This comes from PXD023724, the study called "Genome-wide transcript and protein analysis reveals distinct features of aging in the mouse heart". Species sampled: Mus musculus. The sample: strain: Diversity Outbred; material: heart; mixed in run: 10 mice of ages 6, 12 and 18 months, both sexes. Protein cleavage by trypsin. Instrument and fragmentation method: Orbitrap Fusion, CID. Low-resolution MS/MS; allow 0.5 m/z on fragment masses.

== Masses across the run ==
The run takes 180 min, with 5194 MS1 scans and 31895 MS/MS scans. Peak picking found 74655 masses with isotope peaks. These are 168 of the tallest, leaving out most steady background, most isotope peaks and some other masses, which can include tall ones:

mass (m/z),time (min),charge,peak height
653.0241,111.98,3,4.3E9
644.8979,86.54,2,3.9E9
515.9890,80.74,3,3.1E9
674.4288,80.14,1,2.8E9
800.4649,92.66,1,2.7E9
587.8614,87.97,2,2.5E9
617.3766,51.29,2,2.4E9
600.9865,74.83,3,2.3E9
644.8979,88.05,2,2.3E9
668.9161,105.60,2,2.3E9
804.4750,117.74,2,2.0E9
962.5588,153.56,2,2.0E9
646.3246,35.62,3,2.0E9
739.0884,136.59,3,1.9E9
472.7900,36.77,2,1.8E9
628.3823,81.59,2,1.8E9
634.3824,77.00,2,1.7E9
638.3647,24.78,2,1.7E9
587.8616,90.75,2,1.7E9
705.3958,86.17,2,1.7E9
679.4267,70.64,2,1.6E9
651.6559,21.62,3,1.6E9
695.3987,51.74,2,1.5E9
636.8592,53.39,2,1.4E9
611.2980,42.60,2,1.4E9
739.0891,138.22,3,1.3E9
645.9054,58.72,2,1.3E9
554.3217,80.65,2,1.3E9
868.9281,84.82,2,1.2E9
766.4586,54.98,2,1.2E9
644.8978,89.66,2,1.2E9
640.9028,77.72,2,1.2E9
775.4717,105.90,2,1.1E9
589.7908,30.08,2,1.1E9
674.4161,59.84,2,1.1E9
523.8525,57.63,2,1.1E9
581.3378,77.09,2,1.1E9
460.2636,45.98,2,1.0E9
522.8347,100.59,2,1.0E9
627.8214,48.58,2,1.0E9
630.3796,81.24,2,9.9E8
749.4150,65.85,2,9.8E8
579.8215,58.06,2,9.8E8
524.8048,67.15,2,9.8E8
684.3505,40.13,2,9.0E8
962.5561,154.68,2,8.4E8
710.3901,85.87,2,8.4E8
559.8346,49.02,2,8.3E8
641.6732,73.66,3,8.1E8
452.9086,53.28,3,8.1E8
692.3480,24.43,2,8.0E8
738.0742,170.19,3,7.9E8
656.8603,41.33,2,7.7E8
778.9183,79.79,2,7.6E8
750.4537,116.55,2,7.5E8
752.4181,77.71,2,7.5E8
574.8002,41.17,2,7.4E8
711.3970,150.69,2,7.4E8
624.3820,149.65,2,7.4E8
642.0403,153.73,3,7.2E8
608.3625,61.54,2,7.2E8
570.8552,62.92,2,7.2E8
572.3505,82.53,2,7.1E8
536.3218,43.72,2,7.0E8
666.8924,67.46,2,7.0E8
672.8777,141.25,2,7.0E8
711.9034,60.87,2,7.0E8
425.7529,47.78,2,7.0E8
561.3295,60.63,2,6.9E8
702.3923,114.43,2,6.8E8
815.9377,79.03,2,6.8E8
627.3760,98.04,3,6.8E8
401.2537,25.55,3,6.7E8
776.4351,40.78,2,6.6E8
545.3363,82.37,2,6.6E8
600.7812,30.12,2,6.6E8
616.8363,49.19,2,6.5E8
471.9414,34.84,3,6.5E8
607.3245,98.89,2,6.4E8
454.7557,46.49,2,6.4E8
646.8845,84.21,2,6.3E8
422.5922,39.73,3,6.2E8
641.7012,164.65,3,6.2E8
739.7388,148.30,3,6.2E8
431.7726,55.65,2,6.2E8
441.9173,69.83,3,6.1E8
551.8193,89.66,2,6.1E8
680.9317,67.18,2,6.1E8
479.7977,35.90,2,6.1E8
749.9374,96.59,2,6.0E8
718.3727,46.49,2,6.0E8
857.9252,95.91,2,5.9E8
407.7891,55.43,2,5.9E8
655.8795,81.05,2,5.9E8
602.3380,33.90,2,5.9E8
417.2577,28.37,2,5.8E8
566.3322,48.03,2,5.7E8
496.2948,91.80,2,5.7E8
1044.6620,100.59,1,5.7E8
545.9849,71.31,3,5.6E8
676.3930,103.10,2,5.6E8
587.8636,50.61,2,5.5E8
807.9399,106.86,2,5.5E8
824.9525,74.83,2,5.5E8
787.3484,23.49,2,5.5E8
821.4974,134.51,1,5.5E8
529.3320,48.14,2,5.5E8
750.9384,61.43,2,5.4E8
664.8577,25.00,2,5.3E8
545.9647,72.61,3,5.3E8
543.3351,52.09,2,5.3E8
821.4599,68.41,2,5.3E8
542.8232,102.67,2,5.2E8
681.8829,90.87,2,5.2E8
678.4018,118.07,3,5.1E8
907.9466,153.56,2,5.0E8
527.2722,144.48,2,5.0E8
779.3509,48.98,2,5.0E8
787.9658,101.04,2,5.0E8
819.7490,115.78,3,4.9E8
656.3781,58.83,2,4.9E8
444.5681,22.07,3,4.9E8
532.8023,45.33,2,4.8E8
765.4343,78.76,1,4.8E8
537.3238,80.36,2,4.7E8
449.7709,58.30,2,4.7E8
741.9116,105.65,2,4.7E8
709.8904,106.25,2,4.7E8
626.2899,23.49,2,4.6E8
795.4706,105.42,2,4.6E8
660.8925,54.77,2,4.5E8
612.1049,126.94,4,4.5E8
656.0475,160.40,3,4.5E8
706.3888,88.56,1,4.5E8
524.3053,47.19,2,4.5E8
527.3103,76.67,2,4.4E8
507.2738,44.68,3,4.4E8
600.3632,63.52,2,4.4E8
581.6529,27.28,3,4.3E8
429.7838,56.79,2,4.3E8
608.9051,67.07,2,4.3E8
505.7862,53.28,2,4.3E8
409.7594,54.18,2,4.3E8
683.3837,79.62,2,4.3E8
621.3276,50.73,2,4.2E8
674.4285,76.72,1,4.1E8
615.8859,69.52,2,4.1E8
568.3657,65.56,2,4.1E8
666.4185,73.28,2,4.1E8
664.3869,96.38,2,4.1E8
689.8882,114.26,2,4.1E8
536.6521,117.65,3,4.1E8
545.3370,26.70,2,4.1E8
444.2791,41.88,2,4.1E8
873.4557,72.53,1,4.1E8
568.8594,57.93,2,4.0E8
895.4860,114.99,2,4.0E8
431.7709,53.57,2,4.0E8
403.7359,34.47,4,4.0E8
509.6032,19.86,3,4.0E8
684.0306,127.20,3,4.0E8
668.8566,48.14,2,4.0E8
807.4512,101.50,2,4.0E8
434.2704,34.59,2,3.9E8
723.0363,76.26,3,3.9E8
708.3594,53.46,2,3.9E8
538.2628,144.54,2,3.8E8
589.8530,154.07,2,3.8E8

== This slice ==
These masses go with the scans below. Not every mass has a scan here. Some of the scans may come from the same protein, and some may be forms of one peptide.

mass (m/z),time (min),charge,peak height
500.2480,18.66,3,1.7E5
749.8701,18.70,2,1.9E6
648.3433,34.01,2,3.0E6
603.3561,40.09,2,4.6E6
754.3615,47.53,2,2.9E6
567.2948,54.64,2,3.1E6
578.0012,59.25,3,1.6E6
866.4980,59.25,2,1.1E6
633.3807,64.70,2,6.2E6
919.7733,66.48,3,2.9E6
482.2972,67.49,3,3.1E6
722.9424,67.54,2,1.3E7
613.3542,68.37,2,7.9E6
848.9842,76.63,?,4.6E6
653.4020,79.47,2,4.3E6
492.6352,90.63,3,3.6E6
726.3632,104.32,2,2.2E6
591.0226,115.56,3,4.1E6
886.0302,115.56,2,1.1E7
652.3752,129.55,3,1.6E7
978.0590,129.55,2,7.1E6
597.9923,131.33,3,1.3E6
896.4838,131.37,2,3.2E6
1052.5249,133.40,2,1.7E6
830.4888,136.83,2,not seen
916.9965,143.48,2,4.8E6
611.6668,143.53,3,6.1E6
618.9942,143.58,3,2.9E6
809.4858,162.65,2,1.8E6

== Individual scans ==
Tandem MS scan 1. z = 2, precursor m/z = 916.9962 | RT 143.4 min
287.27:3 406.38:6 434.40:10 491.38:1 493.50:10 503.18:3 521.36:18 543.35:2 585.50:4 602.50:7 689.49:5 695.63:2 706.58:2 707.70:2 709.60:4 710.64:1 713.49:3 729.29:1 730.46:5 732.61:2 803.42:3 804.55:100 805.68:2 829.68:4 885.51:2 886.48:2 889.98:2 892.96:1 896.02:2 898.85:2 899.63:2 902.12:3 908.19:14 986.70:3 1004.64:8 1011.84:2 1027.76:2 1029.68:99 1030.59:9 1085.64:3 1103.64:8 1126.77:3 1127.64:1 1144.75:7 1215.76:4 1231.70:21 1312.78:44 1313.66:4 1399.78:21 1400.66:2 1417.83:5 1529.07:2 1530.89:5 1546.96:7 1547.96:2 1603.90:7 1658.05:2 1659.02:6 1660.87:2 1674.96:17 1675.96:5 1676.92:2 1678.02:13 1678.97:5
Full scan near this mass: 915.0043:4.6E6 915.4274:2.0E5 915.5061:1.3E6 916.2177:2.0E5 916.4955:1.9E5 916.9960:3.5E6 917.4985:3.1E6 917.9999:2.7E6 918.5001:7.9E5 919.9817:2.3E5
Proposed sequence: [TMT6plex]-GFSPADISVQWLQR 0.99
Matched peaks: 602.50 -> y4, 730.46 -> y5, 829.68 -> y6, 1029.68 -> y8, 1144.75 -> y9, 1215.76 -> y10, 1312.78 -> y11, 1399.78 -> y12, 1546.96 -> y13, 287.27 -> b1, 434.40 -> b2, 521.36 -> b3, 689.49 -> b5, 804.55 -> b6, 1004.64 -> b8, 1103.64 -> b9, 1231.70 -> b10, 1417.83 -> b11, 1530.89 -> b12, 1659.02 -> b13, 585.50 -> y4-NH3, 713.49 -> y5-NH3, 1126.77 -> y9-H2O, 986.70 -> b8-H2O, 1085.64 -> b9-H2O, 406.38 -> a2, 493.50 -> a3, 908.19 -> precursor-H2O++, 805.68 -> b6 M+1, 1030.59 -> y8 M+1, 1313.66 -> y11 M+1, 1400.66 -> y12 M+1, 1547.96 -> y13 M+1

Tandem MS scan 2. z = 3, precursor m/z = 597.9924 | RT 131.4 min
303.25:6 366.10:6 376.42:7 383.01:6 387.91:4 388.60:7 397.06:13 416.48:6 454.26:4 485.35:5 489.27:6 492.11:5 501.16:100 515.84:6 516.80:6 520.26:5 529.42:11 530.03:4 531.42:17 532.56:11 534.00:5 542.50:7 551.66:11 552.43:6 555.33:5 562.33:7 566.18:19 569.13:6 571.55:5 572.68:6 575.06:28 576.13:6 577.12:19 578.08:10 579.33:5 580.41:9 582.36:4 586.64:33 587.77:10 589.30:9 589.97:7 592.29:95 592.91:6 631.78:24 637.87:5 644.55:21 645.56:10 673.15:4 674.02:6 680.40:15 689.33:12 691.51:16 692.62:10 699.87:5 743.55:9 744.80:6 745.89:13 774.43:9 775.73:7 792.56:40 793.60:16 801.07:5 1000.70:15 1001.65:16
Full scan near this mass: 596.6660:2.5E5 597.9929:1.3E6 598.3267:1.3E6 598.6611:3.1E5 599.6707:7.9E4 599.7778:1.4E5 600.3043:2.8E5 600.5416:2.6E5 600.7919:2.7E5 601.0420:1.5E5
Proposed sequence: [TMT6plex]-SLFNTPC[Carbamidomethyl]VLDLQR 0.99
Matched peaks: 303.25 -> y2, 416.48 -> y3, 531.42 -> y4, 644.55 -> y5, 743.55 -> y6, 1000.70 -> y8, 501.16 -> y8++, 551.66 -> y9++, 691.51 -> b4, 792.56 -> b5, 575.06 -> b8++, 631.78 -> b9++, 689.33 -> b10++, 745.89 -> b11++, 592.29 -> precursor-H2O+++, 645.56 -> y5 M+1, 793.60 -> b5 M+1

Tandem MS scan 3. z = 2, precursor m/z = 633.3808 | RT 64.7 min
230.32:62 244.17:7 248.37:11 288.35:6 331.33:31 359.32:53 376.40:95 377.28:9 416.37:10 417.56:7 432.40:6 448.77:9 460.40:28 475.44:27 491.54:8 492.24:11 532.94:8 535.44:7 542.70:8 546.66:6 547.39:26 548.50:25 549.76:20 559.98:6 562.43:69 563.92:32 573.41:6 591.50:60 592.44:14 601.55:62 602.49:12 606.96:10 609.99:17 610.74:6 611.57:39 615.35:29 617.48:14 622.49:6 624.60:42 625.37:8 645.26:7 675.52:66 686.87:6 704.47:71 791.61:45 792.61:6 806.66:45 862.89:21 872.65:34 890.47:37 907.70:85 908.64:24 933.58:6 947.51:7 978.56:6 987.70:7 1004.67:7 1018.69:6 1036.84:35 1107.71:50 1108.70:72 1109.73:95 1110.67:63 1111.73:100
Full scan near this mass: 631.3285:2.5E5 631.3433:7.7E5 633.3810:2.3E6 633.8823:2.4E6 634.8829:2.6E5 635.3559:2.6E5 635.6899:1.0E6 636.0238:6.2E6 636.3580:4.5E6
Proposed sequence: [TMT6plex]-ETMLSVK[TMT6plex] 0.99
Matched peaks: 376.40 -> y1, 475.44 -> y2, 562.43 -> y3, 675.52 -> y4, 806.66 -> y5, 907.70 -> y6, 359.32 -> b1, 460.40 -> b2, 591.50 -> b3, 704.47 -> b4, 791.61 -> b5, 890.47 -> b6, 573.41 -> b3-H2O, 331.33 -> a1, 432.40 -> a2, 624.60 -> precursor-H2O++, 377.28 -> y1 M+1, 592.44 -> b3 M+1, 792.61 -> b5 M+1, 908.64 -> y6 M+1

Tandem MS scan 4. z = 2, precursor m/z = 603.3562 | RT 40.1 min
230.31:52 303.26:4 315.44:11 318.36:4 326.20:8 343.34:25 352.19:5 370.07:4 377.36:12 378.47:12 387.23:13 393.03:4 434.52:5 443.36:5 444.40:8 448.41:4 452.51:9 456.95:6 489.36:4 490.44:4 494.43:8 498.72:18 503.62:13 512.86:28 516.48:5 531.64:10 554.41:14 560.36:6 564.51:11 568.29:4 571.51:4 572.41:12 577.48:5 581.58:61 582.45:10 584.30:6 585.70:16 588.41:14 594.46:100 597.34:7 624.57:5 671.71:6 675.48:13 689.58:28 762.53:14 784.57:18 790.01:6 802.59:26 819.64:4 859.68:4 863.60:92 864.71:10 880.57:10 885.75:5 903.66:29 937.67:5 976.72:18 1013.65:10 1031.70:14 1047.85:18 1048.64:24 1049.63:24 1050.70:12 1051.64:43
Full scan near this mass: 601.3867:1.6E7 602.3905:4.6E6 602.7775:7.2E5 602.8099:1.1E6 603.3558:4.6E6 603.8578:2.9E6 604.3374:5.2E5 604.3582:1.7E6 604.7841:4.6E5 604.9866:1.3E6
Proposed sequence: [TMT6plex]-LTSASLTQR 0.99
Matched peaks: 303.26 -> y2, 675.48 -> y6, 762.53 -> y7, 863.60 -> y8, 343.34 -> b1, 444.40 -> b2, 689.58 -> b5, 802.59 -> b6, 903.66 -> b7, 1031.70 -> b8, 387.23 -> y3-NH3, 784.57 -> b6-H2O, 885.75 -> b7-H2O, 1013.65 -> b8-H2O, 315.44 -> a1, 594.46 -> precursor-H2O++, 864.71 -> y8 M+1

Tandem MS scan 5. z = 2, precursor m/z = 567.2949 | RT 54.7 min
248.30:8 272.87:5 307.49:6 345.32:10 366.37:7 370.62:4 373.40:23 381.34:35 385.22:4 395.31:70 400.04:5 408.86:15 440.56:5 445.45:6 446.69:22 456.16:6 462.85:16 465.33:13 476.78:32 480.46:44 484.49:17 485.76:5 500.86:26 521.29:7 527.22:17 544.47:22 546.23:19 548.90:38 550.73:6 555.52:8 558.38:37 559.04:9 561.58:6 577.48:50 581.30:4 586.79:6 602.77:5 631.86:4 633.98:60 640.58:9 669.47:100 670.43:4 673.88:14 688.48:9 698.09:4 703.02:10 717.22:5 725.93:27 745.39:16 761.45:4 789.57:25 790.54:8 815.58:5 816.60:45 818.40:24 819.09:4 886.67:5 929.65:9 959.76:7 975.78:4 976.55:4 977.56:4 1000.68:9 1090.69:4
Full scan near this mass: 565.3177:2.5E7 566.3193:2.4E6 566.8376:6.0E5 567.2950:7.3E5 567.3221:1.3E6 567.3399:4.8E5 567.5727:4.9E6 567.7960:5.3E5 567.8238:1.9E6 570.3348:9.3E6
Proposed sequence: [TMT6plex]-DTMGDLPR 0.90
Matched peaks: 385.22 -> y3, 688.48 -> y6, 789.57 -> y7, 395.31 -> y7++, 345.32 -> b1, 577.48 -> b3, 959.76 -> b7, 558.38 -> precursor-H2O++, 790.54 -> y7 M+1

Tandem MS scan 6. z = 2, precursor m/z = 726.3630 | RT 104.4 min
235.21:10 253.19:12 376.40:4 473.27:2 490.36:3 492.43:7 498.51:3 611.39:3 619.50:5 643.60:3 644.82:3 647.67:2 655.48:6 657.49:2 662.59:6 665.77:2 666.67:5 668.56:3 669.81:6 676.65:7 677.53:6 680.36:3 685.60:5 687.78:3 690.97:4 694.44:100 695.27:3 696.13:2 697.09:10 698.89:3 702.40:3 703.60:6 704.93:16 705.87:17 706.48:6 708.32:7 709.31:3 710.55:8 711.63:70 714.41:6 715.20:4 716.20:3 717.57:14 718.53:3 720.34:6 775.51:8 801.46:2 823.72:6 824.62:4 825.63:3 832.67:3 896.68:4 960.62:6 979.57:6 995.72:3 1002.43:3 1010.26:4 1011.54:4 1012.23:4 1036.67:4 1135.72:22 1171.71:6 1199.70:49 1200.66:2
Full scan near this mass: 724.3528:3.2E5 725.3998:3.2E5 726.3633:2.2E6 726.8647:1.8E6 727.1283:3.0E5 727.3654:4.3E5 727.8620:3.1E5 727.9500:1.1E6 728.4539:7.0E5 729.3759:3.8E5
Proposed sequence: [TMT6plex]-FDGILGM[Oxidation]GYPH 0.99
Matched peaks: 253.19 -> y2, 473.27 -> y4, 960.62 -> y9, 492.43 -> b2, 662.59 -> b4, 775.51 -> b5, 832.67 -> b6, 979.57 -> b7, 1036.67 -> b8, 1199.70 -> b9, 235.21 -> y2-H2O, 1171.71 -> a9, 717.57 -> precursor-H2O++, 1200.66 -> b9 M+1

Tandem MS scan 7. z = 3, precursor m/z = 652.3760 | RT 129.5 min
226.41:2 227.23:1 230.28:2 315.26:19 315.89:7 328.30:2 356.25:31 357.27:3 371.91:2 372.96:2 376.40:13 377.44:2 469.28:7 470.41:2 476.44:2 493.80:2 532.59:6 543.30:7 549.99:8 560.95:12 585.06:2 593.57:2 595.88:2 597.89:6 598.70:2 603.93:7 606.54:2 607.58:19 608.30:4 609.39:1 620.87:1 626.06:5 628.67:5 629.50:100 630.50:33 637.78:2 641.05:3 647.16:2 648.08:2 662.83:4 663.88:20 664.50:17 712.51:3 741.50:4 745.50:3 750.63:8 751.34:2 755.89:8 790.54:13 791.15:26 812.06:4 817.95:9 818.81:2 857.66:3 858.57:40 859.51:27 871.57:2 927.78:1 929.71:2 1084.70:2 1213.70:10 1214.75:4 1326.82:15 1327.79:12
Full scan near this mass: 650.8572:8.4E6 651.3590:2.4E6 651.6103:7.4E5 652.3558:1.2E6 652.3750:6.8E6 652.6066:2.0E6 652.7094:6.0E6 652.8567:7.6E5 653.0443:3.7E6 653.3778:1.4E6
Proposed sequence: [TMT6plex]-ADTLDLPEELPGVK[TMT6plex] 0.99
Matched peaks: 376.40 -> y1, 532.59 -> y3, 629.50 -> y4, 315.26 -> y4++, 371.91 -> y5++, 745.50 -> b5, 858.57 -> b6, 1084.70 -> b8, 1213.70 -> b9, 607.58 -> b9++, 1326.82 -> b10, 712.51 -> b11++, 790.54 -> b13++, 469.28 -> b7-H2O++, 377.44 -> y1 M+1, 859.51 -> b6 M+1, 1214.75 -> b9 M+1, 1327.79 -> b10 M+1

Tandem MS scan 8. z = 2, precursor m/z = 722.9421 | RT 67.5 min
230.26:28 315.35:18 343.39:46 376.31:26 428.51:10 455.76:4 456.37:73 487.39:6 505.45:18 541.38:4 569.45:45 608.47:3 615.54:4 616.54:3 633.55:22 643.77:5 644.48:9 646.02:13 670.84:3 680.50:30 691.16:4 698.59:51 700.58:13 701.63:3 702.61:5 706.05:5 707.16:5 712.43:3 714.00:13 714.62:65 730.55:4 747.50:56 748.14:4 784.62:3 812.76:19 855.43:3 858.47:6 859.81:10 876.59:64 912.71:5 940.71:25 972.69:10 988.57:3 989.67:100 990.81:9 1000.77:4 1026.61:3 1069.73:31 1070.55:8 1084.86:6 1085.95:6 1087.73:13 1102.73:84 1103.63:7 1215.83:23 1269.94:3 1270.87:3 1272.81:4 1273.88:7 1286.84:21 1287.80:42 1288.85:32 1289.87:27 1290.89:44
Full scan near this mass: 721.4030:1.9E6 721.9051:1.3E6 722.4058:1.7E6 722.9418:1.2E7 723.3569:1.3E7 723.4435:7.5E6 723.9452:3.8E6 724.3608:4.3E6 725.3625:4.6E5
Proposed sequence: [TMT6plex]-LIIENQEK[TMT6plex] 0.99
Matched peaks: 376.31 -> y1, 505.45 -> y2, 633.55 -> y3, 747.50 -> y4, 876.59 -> y5, 989.67 -> y6, 1102.73 -> y7, 343.39 -> b1, 456.37 -> b2, 569.45 -> b3, 698.59 -> b4, 812.76 -> b5, 940.71 -> b6, 1069.73 -> b7, 487.39 -> y2-H2O, 615.54 -> y3-H2O, 730.55 -> y4-NH3, 858.47 -> y5-H2O, 972.69 -> y6-NH3, 1084.86 -> y7-H2O, 680.50 -> b4-H2O, 315.35 -> a1, 428.51 -> a2, 784.62 -> a5, 912.71 -> a6, 714.00 -> precursor-H2O++, 990.81 -> y6 M+1, 1070.55 -> b7 M+1, 1103.63 -> y7 M+1

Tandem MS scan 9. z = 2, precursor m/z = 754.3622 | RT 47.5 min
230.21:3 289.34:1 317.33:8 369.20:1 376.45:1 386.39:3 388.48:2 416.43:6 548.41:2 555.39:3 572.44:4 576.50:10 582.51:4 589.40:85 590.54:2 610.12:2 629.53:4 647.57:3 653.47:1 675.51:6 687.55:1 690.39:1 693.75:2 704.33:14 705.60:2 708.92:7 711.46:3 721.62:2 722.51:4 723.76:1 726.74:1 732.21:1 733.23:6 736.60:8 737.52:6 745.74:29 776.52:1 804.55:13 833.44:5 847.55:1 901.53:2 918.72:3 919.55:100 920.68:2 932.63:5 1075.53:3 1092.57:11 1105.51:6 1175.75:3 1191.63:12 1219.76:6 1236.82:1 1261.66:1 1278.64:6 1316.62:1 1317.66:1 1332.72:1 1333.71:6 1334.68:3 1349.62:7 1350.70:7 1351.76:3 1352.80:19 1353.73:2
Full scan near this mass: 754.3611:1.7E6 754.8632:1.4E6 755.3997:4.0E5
Proposed sequence: [TMT6plex]-SVC[Carbamidomethyl]VEDWNNR 0.99
Matched peaks: 589.40 -> y4, 704.33 -> y5, 833.44 -> y6, 932.63 -> y7, 1092.57 -> y8, 1191.63 -> y9, 317.33 -> b1, 416.43 -> b2, 576.50 -> b3, 675.51 -> b4, 804.55 -> b5, 919.55 -> b6, 1105.51 -> b7, 1219.76 -> b8, 1333.71 -> b9, 386.39 -> y3-NH3, 572.44 -> y4-NH3, 1075.53 -> y8-NH3, 901.53 -> b6-H2O, 548.41 -> a3, 647.57 -> a4, 745.74 -> precursor-H2O++, 590.54 -> y4 M+1, 920.68 -> b6 M+1, 1334.68 -> b9 M+1

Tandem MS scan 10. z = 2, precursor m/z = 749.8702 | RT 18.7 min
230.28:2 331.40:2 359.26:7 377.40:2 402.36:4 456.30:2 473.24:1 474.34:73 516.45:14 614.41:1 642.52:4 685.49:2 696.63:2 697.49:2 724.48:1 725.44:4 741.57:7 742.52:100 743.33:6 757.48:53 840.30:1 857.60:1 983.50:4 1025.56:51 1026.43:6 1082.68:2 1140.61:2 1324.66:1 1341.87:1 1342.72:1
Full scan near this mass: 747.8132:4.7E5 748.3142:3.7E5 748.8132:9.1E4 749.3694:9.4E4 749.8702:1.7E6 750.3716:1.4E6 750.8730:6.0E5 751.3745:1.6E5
Proposed sequence: [TMT6plex]-EDPADPEVNQR 0.99
Matched peaks: 516.45 -> y4, 742.52 -> y6, 1025.56 -> y9, 1140.61 -> y10, 359.26 -> b1, 474.34 -> b2, 642.52 -> b4, 757.48 -> b5, 983.50 -> b7, 1082.68 -> b8, 1324.66 -> b10, 724.48 -> y6-H2O, 725.44 -> y6-NH3, 456.30 -> b2-H2O, 743.33 -> y6 M+1, 1026.43 -> y9 M+1

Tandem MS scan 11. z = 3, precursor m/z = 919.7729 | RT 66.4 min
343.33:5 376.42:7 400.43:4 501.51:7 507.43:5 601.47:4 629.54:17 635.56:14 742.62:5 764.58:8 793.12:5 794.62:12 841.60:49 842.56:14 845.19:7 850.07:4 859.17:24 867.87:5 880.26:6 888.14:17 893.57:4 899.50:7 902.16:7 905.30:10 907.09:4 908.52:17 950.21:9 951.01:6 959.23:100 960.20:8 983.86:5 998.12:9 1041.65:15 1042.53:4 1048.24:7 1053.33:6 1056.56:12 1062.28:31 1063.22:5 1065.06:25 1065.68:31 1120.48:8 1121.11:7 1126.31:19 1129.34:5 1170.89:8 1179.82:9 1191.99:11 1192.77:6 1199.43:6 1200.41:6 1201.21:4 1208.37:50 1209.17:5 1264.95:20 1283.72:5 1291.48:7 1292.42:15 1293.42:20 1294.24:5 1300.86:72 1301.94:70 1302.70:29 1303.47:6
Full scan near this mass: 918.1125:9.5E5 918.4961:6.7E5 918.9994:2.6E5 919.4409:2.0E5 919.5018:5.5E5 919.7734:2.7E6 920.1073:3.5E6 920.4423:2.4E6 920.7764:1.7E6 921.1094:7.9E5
Proposed sequence: [TMT6plex]-LGTQPDSASSTYQENYEQMK[TMT6plex] with a sodium ion in place of a proton (+21.982 Da); the site is not settled 0.90
Matched peaks: 376.42 -> y1, 507.43 -> y2, 635.56 -> y3, 742.62 -> y9++, 793.12 -> y10++, 880.26 -> y12++, 959.23 -> y14++, 1065.06 -> y16++, 1129.34 -> y17++, 1179.82 -> y18++, 1208.37 -> y19++, 343.33 -> b1, 400.43 -> b2, 501.51 -> b3, 629.54 -> b4, 841.60 -> b6, 905.30 -> b15++, 1062.28 -> b17++, 1126.31 -> b18++, 1191.99 -> b19++, 950.21 -> y14-H2O++, 842.56 -> b6 M+1

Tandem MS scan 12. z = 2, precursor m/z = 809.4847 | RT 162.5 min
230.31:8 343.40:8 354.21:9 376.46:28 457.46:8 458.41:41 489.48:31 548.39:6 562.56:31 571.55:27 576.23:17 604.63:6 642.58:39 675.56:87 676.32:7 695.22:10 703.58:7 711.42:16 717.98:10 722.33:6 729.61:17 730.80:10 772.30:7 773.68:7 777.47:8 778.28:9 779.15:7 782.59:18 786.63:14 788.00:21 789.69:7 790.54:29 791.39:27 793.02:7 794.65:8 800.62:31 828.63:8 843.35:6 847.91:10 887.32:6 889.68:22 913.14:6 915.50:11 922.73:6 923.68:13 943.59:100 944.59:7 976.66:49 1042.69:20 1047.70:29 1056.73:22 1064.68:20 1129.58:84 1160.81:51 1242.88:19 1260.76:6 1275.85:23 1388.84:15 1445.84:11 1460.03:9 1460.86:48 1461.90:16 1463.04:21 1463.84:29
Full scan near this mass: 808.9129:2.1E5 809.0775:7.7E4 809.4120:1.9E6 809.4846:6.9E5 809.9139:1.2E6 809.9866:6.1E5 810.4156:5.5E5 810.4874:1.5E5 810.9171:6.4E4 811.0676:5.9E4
Proposed sequence: [TMT6plex]-LDLASVDLWK[TMT6plex] 0.99
Matched peaks: 376.46 -> y1, 562.56 -> y2, 675.56 -> y3, 790.54 -> y4, 889.68 -> y5, 976.66 -> y6, 1047.70 -> y7, 1160.81 -> y8, 1275.85 -> y9, 343.40 -> b1, 458.41 -> b2, 571.55 -> b3, 642.58 -> b4, 729.61 -> b5, 828.63 -> b6, 943.59 -> b7, 1056.73 -> b8, 1242.88 -> b9, 773.68 -> y4-NH3, 800.62 -> precursor-H2O++, 730.80 -> b5 M+1, 944.59 -> b7 M+1

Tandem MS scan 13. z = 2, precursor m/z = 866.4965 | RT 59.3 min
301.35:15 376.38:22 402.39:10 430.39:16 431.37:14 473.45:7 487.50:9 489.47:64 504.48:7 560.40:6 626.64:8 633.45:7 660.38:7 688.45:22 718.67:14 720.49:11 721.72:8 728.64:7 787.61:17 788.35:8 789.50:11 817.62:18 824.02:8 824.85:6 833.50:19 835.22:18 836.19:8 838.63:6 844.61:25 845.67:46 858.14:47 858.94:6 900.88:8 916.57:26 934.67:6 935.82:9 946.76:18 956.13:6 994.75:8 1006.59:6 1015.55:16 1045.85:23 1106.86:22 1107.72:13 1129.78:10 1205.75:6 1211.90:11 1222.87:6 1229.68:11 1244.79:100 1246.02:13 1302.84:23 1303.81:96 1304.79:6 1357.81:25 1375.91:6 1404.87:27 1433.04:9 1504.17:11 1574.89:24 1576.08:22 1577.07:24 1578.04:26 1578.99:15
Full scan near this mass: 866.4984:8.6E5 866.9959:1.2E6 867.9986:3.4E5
Proposed sequence: [TMT6plex]-AEPVTATLSEQK[TMT6plex] 0.99
Matched peaks: 376.38 -> y1, 504.48 -> y2, 633.45 -> y3, 720.49 -> y4, 833.50 -> y5, 934.67 -> y6, 1106.86 -> y8, 1205.75 -> y9, 1302.84 -> y10, 301.35 -> b1, 430.39 -> b2, 626.64 -> b4, 916.57 -> y6-H2O, 994.75 -> b8-H2O, 402.39 -> a2, 1107.72 -> y8 M+1

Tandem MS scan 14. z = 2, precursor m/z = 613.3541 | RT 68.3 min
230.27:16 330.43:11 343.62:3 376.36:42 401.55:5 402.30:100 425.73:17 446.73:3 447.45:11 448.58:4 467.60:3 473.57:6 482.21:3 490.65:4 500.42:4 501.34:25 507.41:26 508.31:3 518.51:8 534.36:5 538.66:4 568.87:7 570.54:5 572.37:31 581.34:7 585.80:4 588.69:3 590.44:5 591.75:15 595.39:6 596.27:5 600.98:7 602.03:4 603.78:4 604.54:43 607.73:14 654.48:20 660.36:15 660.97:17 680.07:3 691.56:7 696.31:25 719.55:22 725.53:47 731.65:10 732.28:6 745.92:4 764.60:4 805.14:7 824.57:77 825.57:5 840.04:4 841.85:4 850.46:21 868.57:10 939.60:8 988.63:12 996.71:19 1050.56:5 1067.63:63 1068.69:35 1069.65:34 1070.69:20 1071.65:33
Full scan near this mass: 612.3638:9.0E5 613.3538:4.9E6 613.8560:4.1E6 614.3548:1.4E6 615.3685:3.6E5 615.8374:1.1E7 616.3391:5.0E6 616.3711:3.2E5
Proposed sequence: [TMT6plex]-GDVAFMK[TMT6plex] 0.99
Matched peaks: 376.36 -> y1, 507.41 -> y2, 654.48 -> y3, 725.53 -> y4, 824.57 -> y5, 939.60 -> y6, 402.30 -> b2, 501.34 -> b3, 572.37 -> b4, 719.55 -> b5, 850.46 -> b6, 604.54 -> precursor-H2O++, 508.31 -> y2 M+1, 825.57 -> y5 M+1

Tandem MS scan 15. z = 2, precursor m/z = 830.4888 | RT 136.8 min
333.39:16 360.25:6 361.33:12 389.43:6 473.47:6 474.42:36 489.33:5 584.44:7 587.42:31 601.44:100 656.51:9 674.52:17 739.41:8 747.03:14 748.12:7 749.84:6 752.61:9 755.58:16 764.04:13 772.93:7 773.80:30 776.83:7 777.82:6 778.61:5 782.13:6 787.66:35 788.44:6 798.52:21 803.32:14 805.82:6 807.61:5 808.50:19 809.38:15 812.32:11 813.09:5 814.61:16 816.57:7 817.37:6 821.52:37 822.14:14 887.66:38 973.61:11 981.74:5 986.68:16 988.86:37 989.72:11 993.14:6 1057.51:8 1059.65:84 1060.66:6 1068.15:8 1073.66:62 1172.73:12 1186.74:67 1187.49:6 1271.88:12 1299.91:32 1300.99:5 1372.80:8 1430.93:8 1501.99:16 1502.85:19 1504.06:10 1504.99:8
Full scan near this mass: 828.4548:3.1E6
Proposed sequence: [TMT6plex]-MIISVNGDLVTIR 0.99
Matched peaks: 389.43 -> y3, 601.44 -> y5, 986.68 -> y9, 1073.66 -> y10, 1186.74 -> y11, 1299.91 -> y12, 361.33 -> b1, 474.42 -> b2, 587.42 -> b3, 674.52 -> b4, 1059.65 -> b8, 1172.73 -> b9, 1271.88 -> b10, 1372.80 -> b11, 584.44 -> y5-NH3, 656.51 -> b4-H2O, 333.39 -> a1, 755.58 -> b5-H2O or y7-H2O, 773.80 -> y7 or b5, 887.66 -> y8 or b6, 821.52 -> precursor-H2O++, 1060.66 -> b8 M+1, 1300.99 -> y12 M+1

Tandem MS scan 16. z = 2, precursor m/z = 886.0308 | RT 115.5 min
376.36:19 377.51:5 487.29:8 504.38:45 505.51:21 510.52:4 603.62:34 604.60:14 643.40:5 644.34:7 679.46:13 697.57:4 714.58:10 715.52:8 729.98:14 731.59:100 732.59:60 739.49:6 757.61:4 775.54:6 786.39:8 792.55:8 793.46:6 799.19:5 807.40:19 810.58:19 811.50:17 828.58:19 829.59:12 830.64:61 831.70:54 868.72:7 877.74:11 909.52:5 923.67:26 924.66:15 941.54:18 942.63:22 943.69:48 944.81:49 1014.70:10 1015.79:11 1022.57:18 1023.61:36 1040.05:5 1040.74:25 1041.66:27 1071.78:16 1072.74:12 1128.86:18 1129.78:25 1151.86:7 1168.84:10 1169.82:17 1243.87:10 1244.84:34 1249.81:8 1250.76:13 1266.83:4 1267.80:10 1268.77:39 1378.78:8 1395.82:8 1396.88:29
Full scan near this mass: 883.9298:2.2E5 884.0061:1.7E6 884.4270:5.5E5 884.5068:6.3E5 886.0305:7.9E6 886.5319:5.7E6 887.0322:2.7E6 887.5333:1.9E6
Proposed sequence: SIITLDGGALVQVQK[TMT6plex] 0.99
Matched peaks: 376.36 -> y1, 504.38 -> y2, 603.62 -> y3, 731.59 -> y4, 830.64 -> y5, 943.69 -> y6, 1014.70 -> y7, 1071.78 -> y8, 1128.86 -> y9, 1243.87 -> y10, 643.40 -> b6, 757.61 -> b8, 828.58 -> b9, 941.54 -> b10, 1040.74 -> b11, 1168.84 -> b12, 1267.80 -> b13, 1395.82 -> b14, 714.58 -> y4-NH3, 510.52 -> b5-H2O, 739.49 -> b8-H2O, 810.58 -> b9-H2O, 923.67 -> b10-H2O, 1151.86 -> b12-NH3, 1249.81 -> b13-H2O, 1250.76 -> b13-NH3, 1378.78 -> b14-NH3, 377.51 -> y1 M+1, 604.60 -> y3 M+1, 732.59 -> y4 M+1, 829.59 -> b9 M+1, 924.66 -> b10-H2O M+1, 1072.74 -> y8 M+1

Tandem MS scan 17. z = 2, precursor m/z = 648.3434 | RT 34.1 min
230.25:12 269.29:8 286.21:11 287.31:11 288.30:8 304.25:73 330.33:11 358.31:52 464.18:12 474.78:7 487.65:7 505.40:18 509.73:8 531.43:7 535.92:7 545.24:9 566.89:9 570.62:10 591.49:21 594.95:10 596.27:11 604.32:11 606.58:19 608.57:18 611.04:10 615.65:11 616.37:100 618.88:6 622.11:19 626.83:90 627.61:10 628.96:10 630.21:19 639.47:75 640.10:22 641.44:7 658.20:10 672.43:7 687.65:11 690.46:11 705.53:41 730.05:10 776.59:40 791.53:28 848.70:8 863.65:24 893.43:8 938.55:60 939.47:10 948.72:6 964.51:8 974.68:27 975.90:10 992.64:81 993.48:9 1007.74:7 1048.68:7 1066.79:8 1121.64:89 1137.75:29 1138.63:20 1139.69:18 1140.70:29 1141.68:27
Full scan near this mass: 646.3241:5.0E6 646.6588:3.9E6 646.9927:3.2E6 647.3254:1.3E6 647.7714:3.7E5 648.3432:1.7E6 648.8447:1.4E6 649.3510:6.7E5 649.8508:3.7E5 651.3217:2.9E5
Proposed sequence: [TMT6plex]-QFTVASEER 0.99
Matched peaks: 304.25 -> y2, 591.49 -> y5, 690.46 -> y6, 791.53 -> y7, 938.55 -> y8, 358.31 -> b1, 505.40 -> b2, 606.58 -> b3, 705.53 -> b4, 776.59 -> b5, 863.65 -> b6, 992.64 -> b7, 1121.64 -> b8, 286.21 -> y2-H2O, 672.43 -> y6-H2O, 974.68 -> b7-H2O, 330.33 -> a1, 287.31 -> y2-NH3 or y5-H2O++, 639.47 -> precursor-H2O++, 939.47 -> y8 M+1, 993.48 -> b7 M+1

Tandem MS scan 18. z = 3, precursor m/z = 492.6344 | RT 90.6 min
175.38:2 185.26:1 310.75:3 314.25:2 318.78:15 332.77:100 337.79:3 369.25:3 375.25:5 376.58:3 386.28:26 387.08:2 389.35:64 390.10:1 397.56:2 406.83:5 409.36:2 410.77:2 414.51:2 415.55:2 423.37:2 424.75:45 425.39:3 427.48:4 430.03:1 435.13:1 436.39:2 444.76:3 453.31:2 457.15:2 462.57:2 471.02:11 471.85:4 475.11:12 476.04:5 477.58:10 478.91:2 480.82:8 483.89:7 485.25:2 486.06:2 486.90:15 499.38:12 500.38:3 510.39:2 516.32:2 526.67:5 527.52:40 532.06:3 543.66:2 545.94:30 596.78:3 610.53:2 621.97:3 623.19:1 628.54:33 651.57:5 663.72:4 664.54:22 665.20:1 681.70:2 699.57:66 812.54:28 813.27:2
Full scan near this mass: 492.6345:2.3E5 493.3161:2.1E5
Proposed sequence: [TMT6plex]-LALHLAEIPNR 0.99
Matched peaks: 386.28 -> y3, 499.38 -> y4, 628.54 -> y5, 699.57 -> y6, 812.54 -> y7, 406.83 -> y7++, 475.11 -> y8++, 532.06 -> y9++, 414.51 -> b2, 527.52 -> b3, 664.54 -> b4, 332.77 -> b4++, 389.35 -> b5++, 424.75 -> b6++, 545.94 -> b8++, 651.57 -> b10++, 369.25 -> y3-NH3, 486.90 -> precursor-H2O+++, 387.08 -> y3 M+1, 500.38 -> y4 M+1

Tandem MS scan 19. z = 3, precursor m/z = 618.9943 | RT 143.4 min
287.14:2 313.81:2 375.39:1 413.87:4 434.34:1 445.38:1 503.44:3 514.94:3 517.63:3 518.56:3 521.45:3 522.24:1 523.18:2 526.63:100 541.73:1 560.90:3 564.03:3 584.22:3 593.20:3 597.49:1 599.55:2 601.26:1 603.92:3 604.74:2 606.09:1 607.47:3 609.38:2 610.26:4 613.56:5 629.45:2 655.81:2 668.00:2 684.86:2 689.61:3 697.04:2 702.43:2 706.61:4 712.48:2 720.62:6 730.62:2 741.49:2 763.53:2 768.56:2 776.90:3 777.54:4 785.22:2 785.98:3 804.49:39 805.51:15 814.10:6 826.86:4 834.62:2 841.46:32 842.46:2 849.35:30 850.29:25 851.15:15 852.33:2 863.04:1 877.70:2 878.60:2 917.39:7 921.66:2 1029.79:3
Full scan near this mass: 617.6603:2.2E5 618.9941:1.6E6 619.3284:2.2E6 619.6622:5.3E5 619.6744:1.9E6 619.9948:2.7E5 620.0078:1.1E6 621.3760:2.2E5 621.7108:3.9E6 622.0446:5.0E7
Proposed sequence: [TMT6plex]-GFSPADISVQWLQR with a sodium ion in place of a proton (+21.982 Da); the site is not settled 0.30
Matched peaks: 1029.79 -> y8, 584.22 -> y9++, 668.00 -> y11++, 785.22 -> y13++, 521.45 -> b3, 689.61 -> b5, 720.62 -> b11++, 503.44 -> b3-H2O

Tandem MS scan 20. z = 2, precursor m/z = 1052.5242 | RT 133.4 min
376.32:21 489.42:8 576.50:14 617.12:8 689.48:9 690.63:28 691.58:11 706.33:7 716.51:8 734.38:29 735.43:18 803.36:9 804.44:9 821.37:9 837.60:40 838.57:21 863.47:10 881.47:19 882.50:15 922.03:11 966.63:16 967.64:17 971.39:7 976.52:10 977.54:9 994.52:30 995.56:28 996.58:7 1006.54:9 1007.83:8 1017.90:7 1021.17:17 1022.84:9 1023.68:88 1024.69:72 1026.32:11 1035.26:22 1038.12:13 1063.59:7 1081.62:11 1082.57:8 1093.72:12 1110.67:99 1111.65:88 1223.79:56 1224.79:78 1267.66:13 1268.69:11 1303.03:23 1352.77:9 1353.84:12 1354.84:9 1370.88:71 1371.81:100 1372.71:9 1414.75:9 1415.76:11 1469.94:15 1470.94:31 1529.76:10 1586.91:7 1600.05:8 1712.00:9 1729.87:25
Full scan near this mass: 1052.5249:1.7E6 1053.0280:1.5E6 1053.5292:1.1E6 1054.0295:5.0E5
Proposed sequence: FDGGEEVFLSGEFNSLK[TMT6plex] 0.99
Matched peaks: 376.32 -> y1, 489.42 -> y2, 576.50 -> y3, 690.63 -> y4, 837.60 -> y5, 966.63 -> y6, 1023.68 -> y7, 1110.67 -> y8, 1223.79 -> y9, 1370.88 -> y10, 1469.94 -> y11, 734.38 -> b7, 881.47 -> b8, 994.52 -> b9, 1081.62 -> b10, 1267.66 -> b12, 1414.75 -> b13, 1006.54 -> y7-NH3, 1093.72 -> y8-NH3, 1352.77 -> y10-H2O, 1353.84 -> y10-NH3, 716.51 -> b7-H2O, 863.47 -> b8-H2O, 976.52 -> b9-H2O, 1063.59 -> b10-H2O, 706.33 -> a7, 691.58 -> y4 M+1, 735.43 -> b7 M+1, 838.57 -> y5 M+1, 1024.69 -> y7 M+1, 1082.57 -> b10 M+1, 1111.65 -> y8 M+1, 1268.69 -> b12 M+1, 1354.84 -> y10-NH3 M+1

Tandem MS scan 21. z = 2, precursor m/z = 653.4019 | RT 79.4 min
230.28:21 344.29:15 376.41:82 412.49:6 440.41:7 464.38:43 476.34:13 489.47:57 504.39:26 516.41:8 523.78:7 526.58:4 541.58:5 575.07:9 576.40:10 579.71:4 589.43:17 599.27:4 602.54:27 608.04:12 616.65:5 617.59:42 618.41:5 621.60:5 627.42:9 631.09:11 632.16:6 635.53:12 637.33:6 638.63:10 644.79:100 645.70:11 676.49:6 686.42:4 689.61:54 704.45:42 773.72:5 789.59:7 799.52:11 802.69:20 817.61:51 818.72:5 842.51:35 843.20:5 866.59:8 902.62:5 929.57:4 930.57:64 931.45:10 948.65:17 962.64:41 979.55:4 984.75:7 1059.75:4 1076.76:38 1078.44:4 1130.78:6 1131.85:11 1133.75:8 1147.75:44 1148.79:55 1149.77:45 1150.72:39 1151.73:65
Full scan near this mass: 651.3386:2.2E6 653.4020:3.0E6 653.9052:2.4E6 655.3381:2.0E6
Proposed sequence: [TMT6plex]-NC[Carbamidomethyl]LSLIK[TMT6plex] 0.99
Matched peaks: 376.41 -> y1, 489.47 -> y2, 602.54 -> y3, 689.61 -> y4, 802.69 -> y5, 962.64 -> y6, 344.29 -> b1, 504.39 -> b2, 617.59 -> b3, 704.45 -> b4, 817.61 -> b5, 930.57 -> b6, 686.42 -> b4-H2O, 799.52 -> b5-H2O, 476.34 -> a2, 589.43 -> a3, 676.49 -> a4, 789.59 -> a5, 902.62 -> a6, 644.79 -> precursor-H2O++, 618.41 -> b3 M+1, 818.72 -> b5 M+1, 931.45 -> b6 M+1

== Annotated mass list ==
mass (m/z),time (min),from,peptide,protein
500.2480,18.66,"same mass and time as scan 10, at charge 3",[TMT6plex]-EDPADPEVNQR,Kank2
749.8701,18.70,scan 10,[TMT6plex]-EDPADPEVNQR,Kank2
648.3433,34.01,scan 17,[TMT6plex]-QFTVASEER,Sestd1
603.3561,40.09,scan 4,[TMT6plex]-LTSASLTQR,Qrsl1
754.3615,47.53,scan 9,[TMT6plex]-SVC[Carbamidomethyl]VEDWNNR,Ighm
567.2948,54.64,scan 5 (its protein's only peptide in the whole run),[TMT6plex]-DTMGDLPR,Nptx2 (rests on one peptide)
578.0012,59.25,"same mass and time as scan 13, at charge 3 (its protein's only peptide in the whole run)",[TMT6plex]-AEPVTATLSEQK[TMT6plex],Nat9 (rests on one peptide)
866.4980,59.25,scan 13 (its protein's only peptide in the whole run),[TMT6plex]-AEPVTATLSEQK[TMT6plex],Nat9 (rests on one peptide)
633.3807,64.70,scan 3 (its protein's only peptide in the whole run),[TMT6plex]-ETMLSVK[TMT6plex],Cpa3 (rests on one peptide)
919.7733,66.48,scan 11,[TMT6plex]-LGTQPDSASSTYQENYEQMK[TMT6plex] + a sodium ion in place of a proton (+21.982 Da) (site open),Mccc2
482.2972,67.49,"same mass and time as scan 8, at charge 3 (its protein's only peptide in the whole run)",[TMT6plex]-LIIENQEK[TMT6plex],Lyrm4 (rests on one peptide)
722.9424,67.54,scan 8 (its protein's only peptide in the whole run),[TMT6plex]-LIIENQEK[TMT6plex],Lyrm4 (rests on one peptide)
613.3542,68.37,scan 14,[TMT6plex]-GDVAFMK[TMT6plex],Inhca
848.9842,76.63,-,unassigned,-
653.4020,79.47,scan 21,[TMT6plex]-NC[Carbamidomethyl]LSLIK[TMT6plex],Qrsl1
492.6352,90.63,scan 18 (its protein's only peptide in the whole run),[TMT6plex]-LALHLAEIPNR,Mapda (rests on one peptide)
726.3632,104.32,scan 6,[TMT6plex]-FDGILGM[Oxidation]GYPH,Ctsd
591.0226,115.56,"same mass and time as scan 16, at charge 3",SIITLDGGALVQVQK[TMT6plex],Fabp4
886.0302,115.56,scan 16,SIITLDGGALVQVQK[TMT6plex],Fabp4
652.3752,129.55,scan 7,[TMT6plex]-ADTLDLPEELPGVK[TMT6plex],Mmut
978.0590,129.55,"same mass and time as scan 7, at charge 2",[TMT6plex]-ADTLDLPEELPGVK[TMT6plex],Mmut
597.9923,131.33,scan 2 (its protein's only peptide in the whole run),[TMT6plex]-SLFNTPC[Carbamidomethyl]VLDLQR,Styxl2 (rests on one peptide)
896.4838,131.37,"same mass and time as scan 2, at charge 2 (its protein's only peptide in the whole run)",[TMT6plex]-SLFNTPC[Carbamidomethyl]VLDLQR,Styxl2 (rests on one peptide)
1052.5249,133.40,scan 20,FDGGEEVFLSGEFNSLK[TMT6plex],Decr1
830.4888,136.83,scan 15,[TMT6plex]-MIISVNGDLVTIR,Fabp4
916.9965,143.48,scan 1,[TMT6plex]-GFSPADISVQWLQR,Ighm
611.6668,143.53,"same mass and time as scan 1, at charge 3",[TMT6plex]-GFSPADISVQWLQR,Ighm
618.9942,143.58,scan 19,[TMT6plex]-GFSPADISVQWLQR + a sodium ion in place of a proton (+21.982 Da) (site open) (only a guess),"Ighm, if the peptide is right"
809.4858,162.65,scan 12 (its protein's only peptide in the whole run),[TMT6plex]-LDLASVDLWK[TMT6plex],Cdnf (rests on one peptide)

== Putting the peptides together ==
- Scans 1 and 9: 2 peptides of Immunoglobulin heavy constant mu (Ighm, P01872). These scans cover residues 290-299 and 356-369 of its 454 residues. Scan 19 may belong here too.
- Scans 4 and 21: 2 peptides of Glutamyl-tRNA(Gln) amidotransferase subunit A, mitochondrial (Qrsl1, Q9CZN8). These scans cover residues 26-32 and 517-525 of its 525 residues.
- Scans 15 and 16: 2 peptides of Fatty acid-binding protein, adipocyte (Fabp4, P04117). These scans cover residues 41-53 and 83-97 of its 132 residues.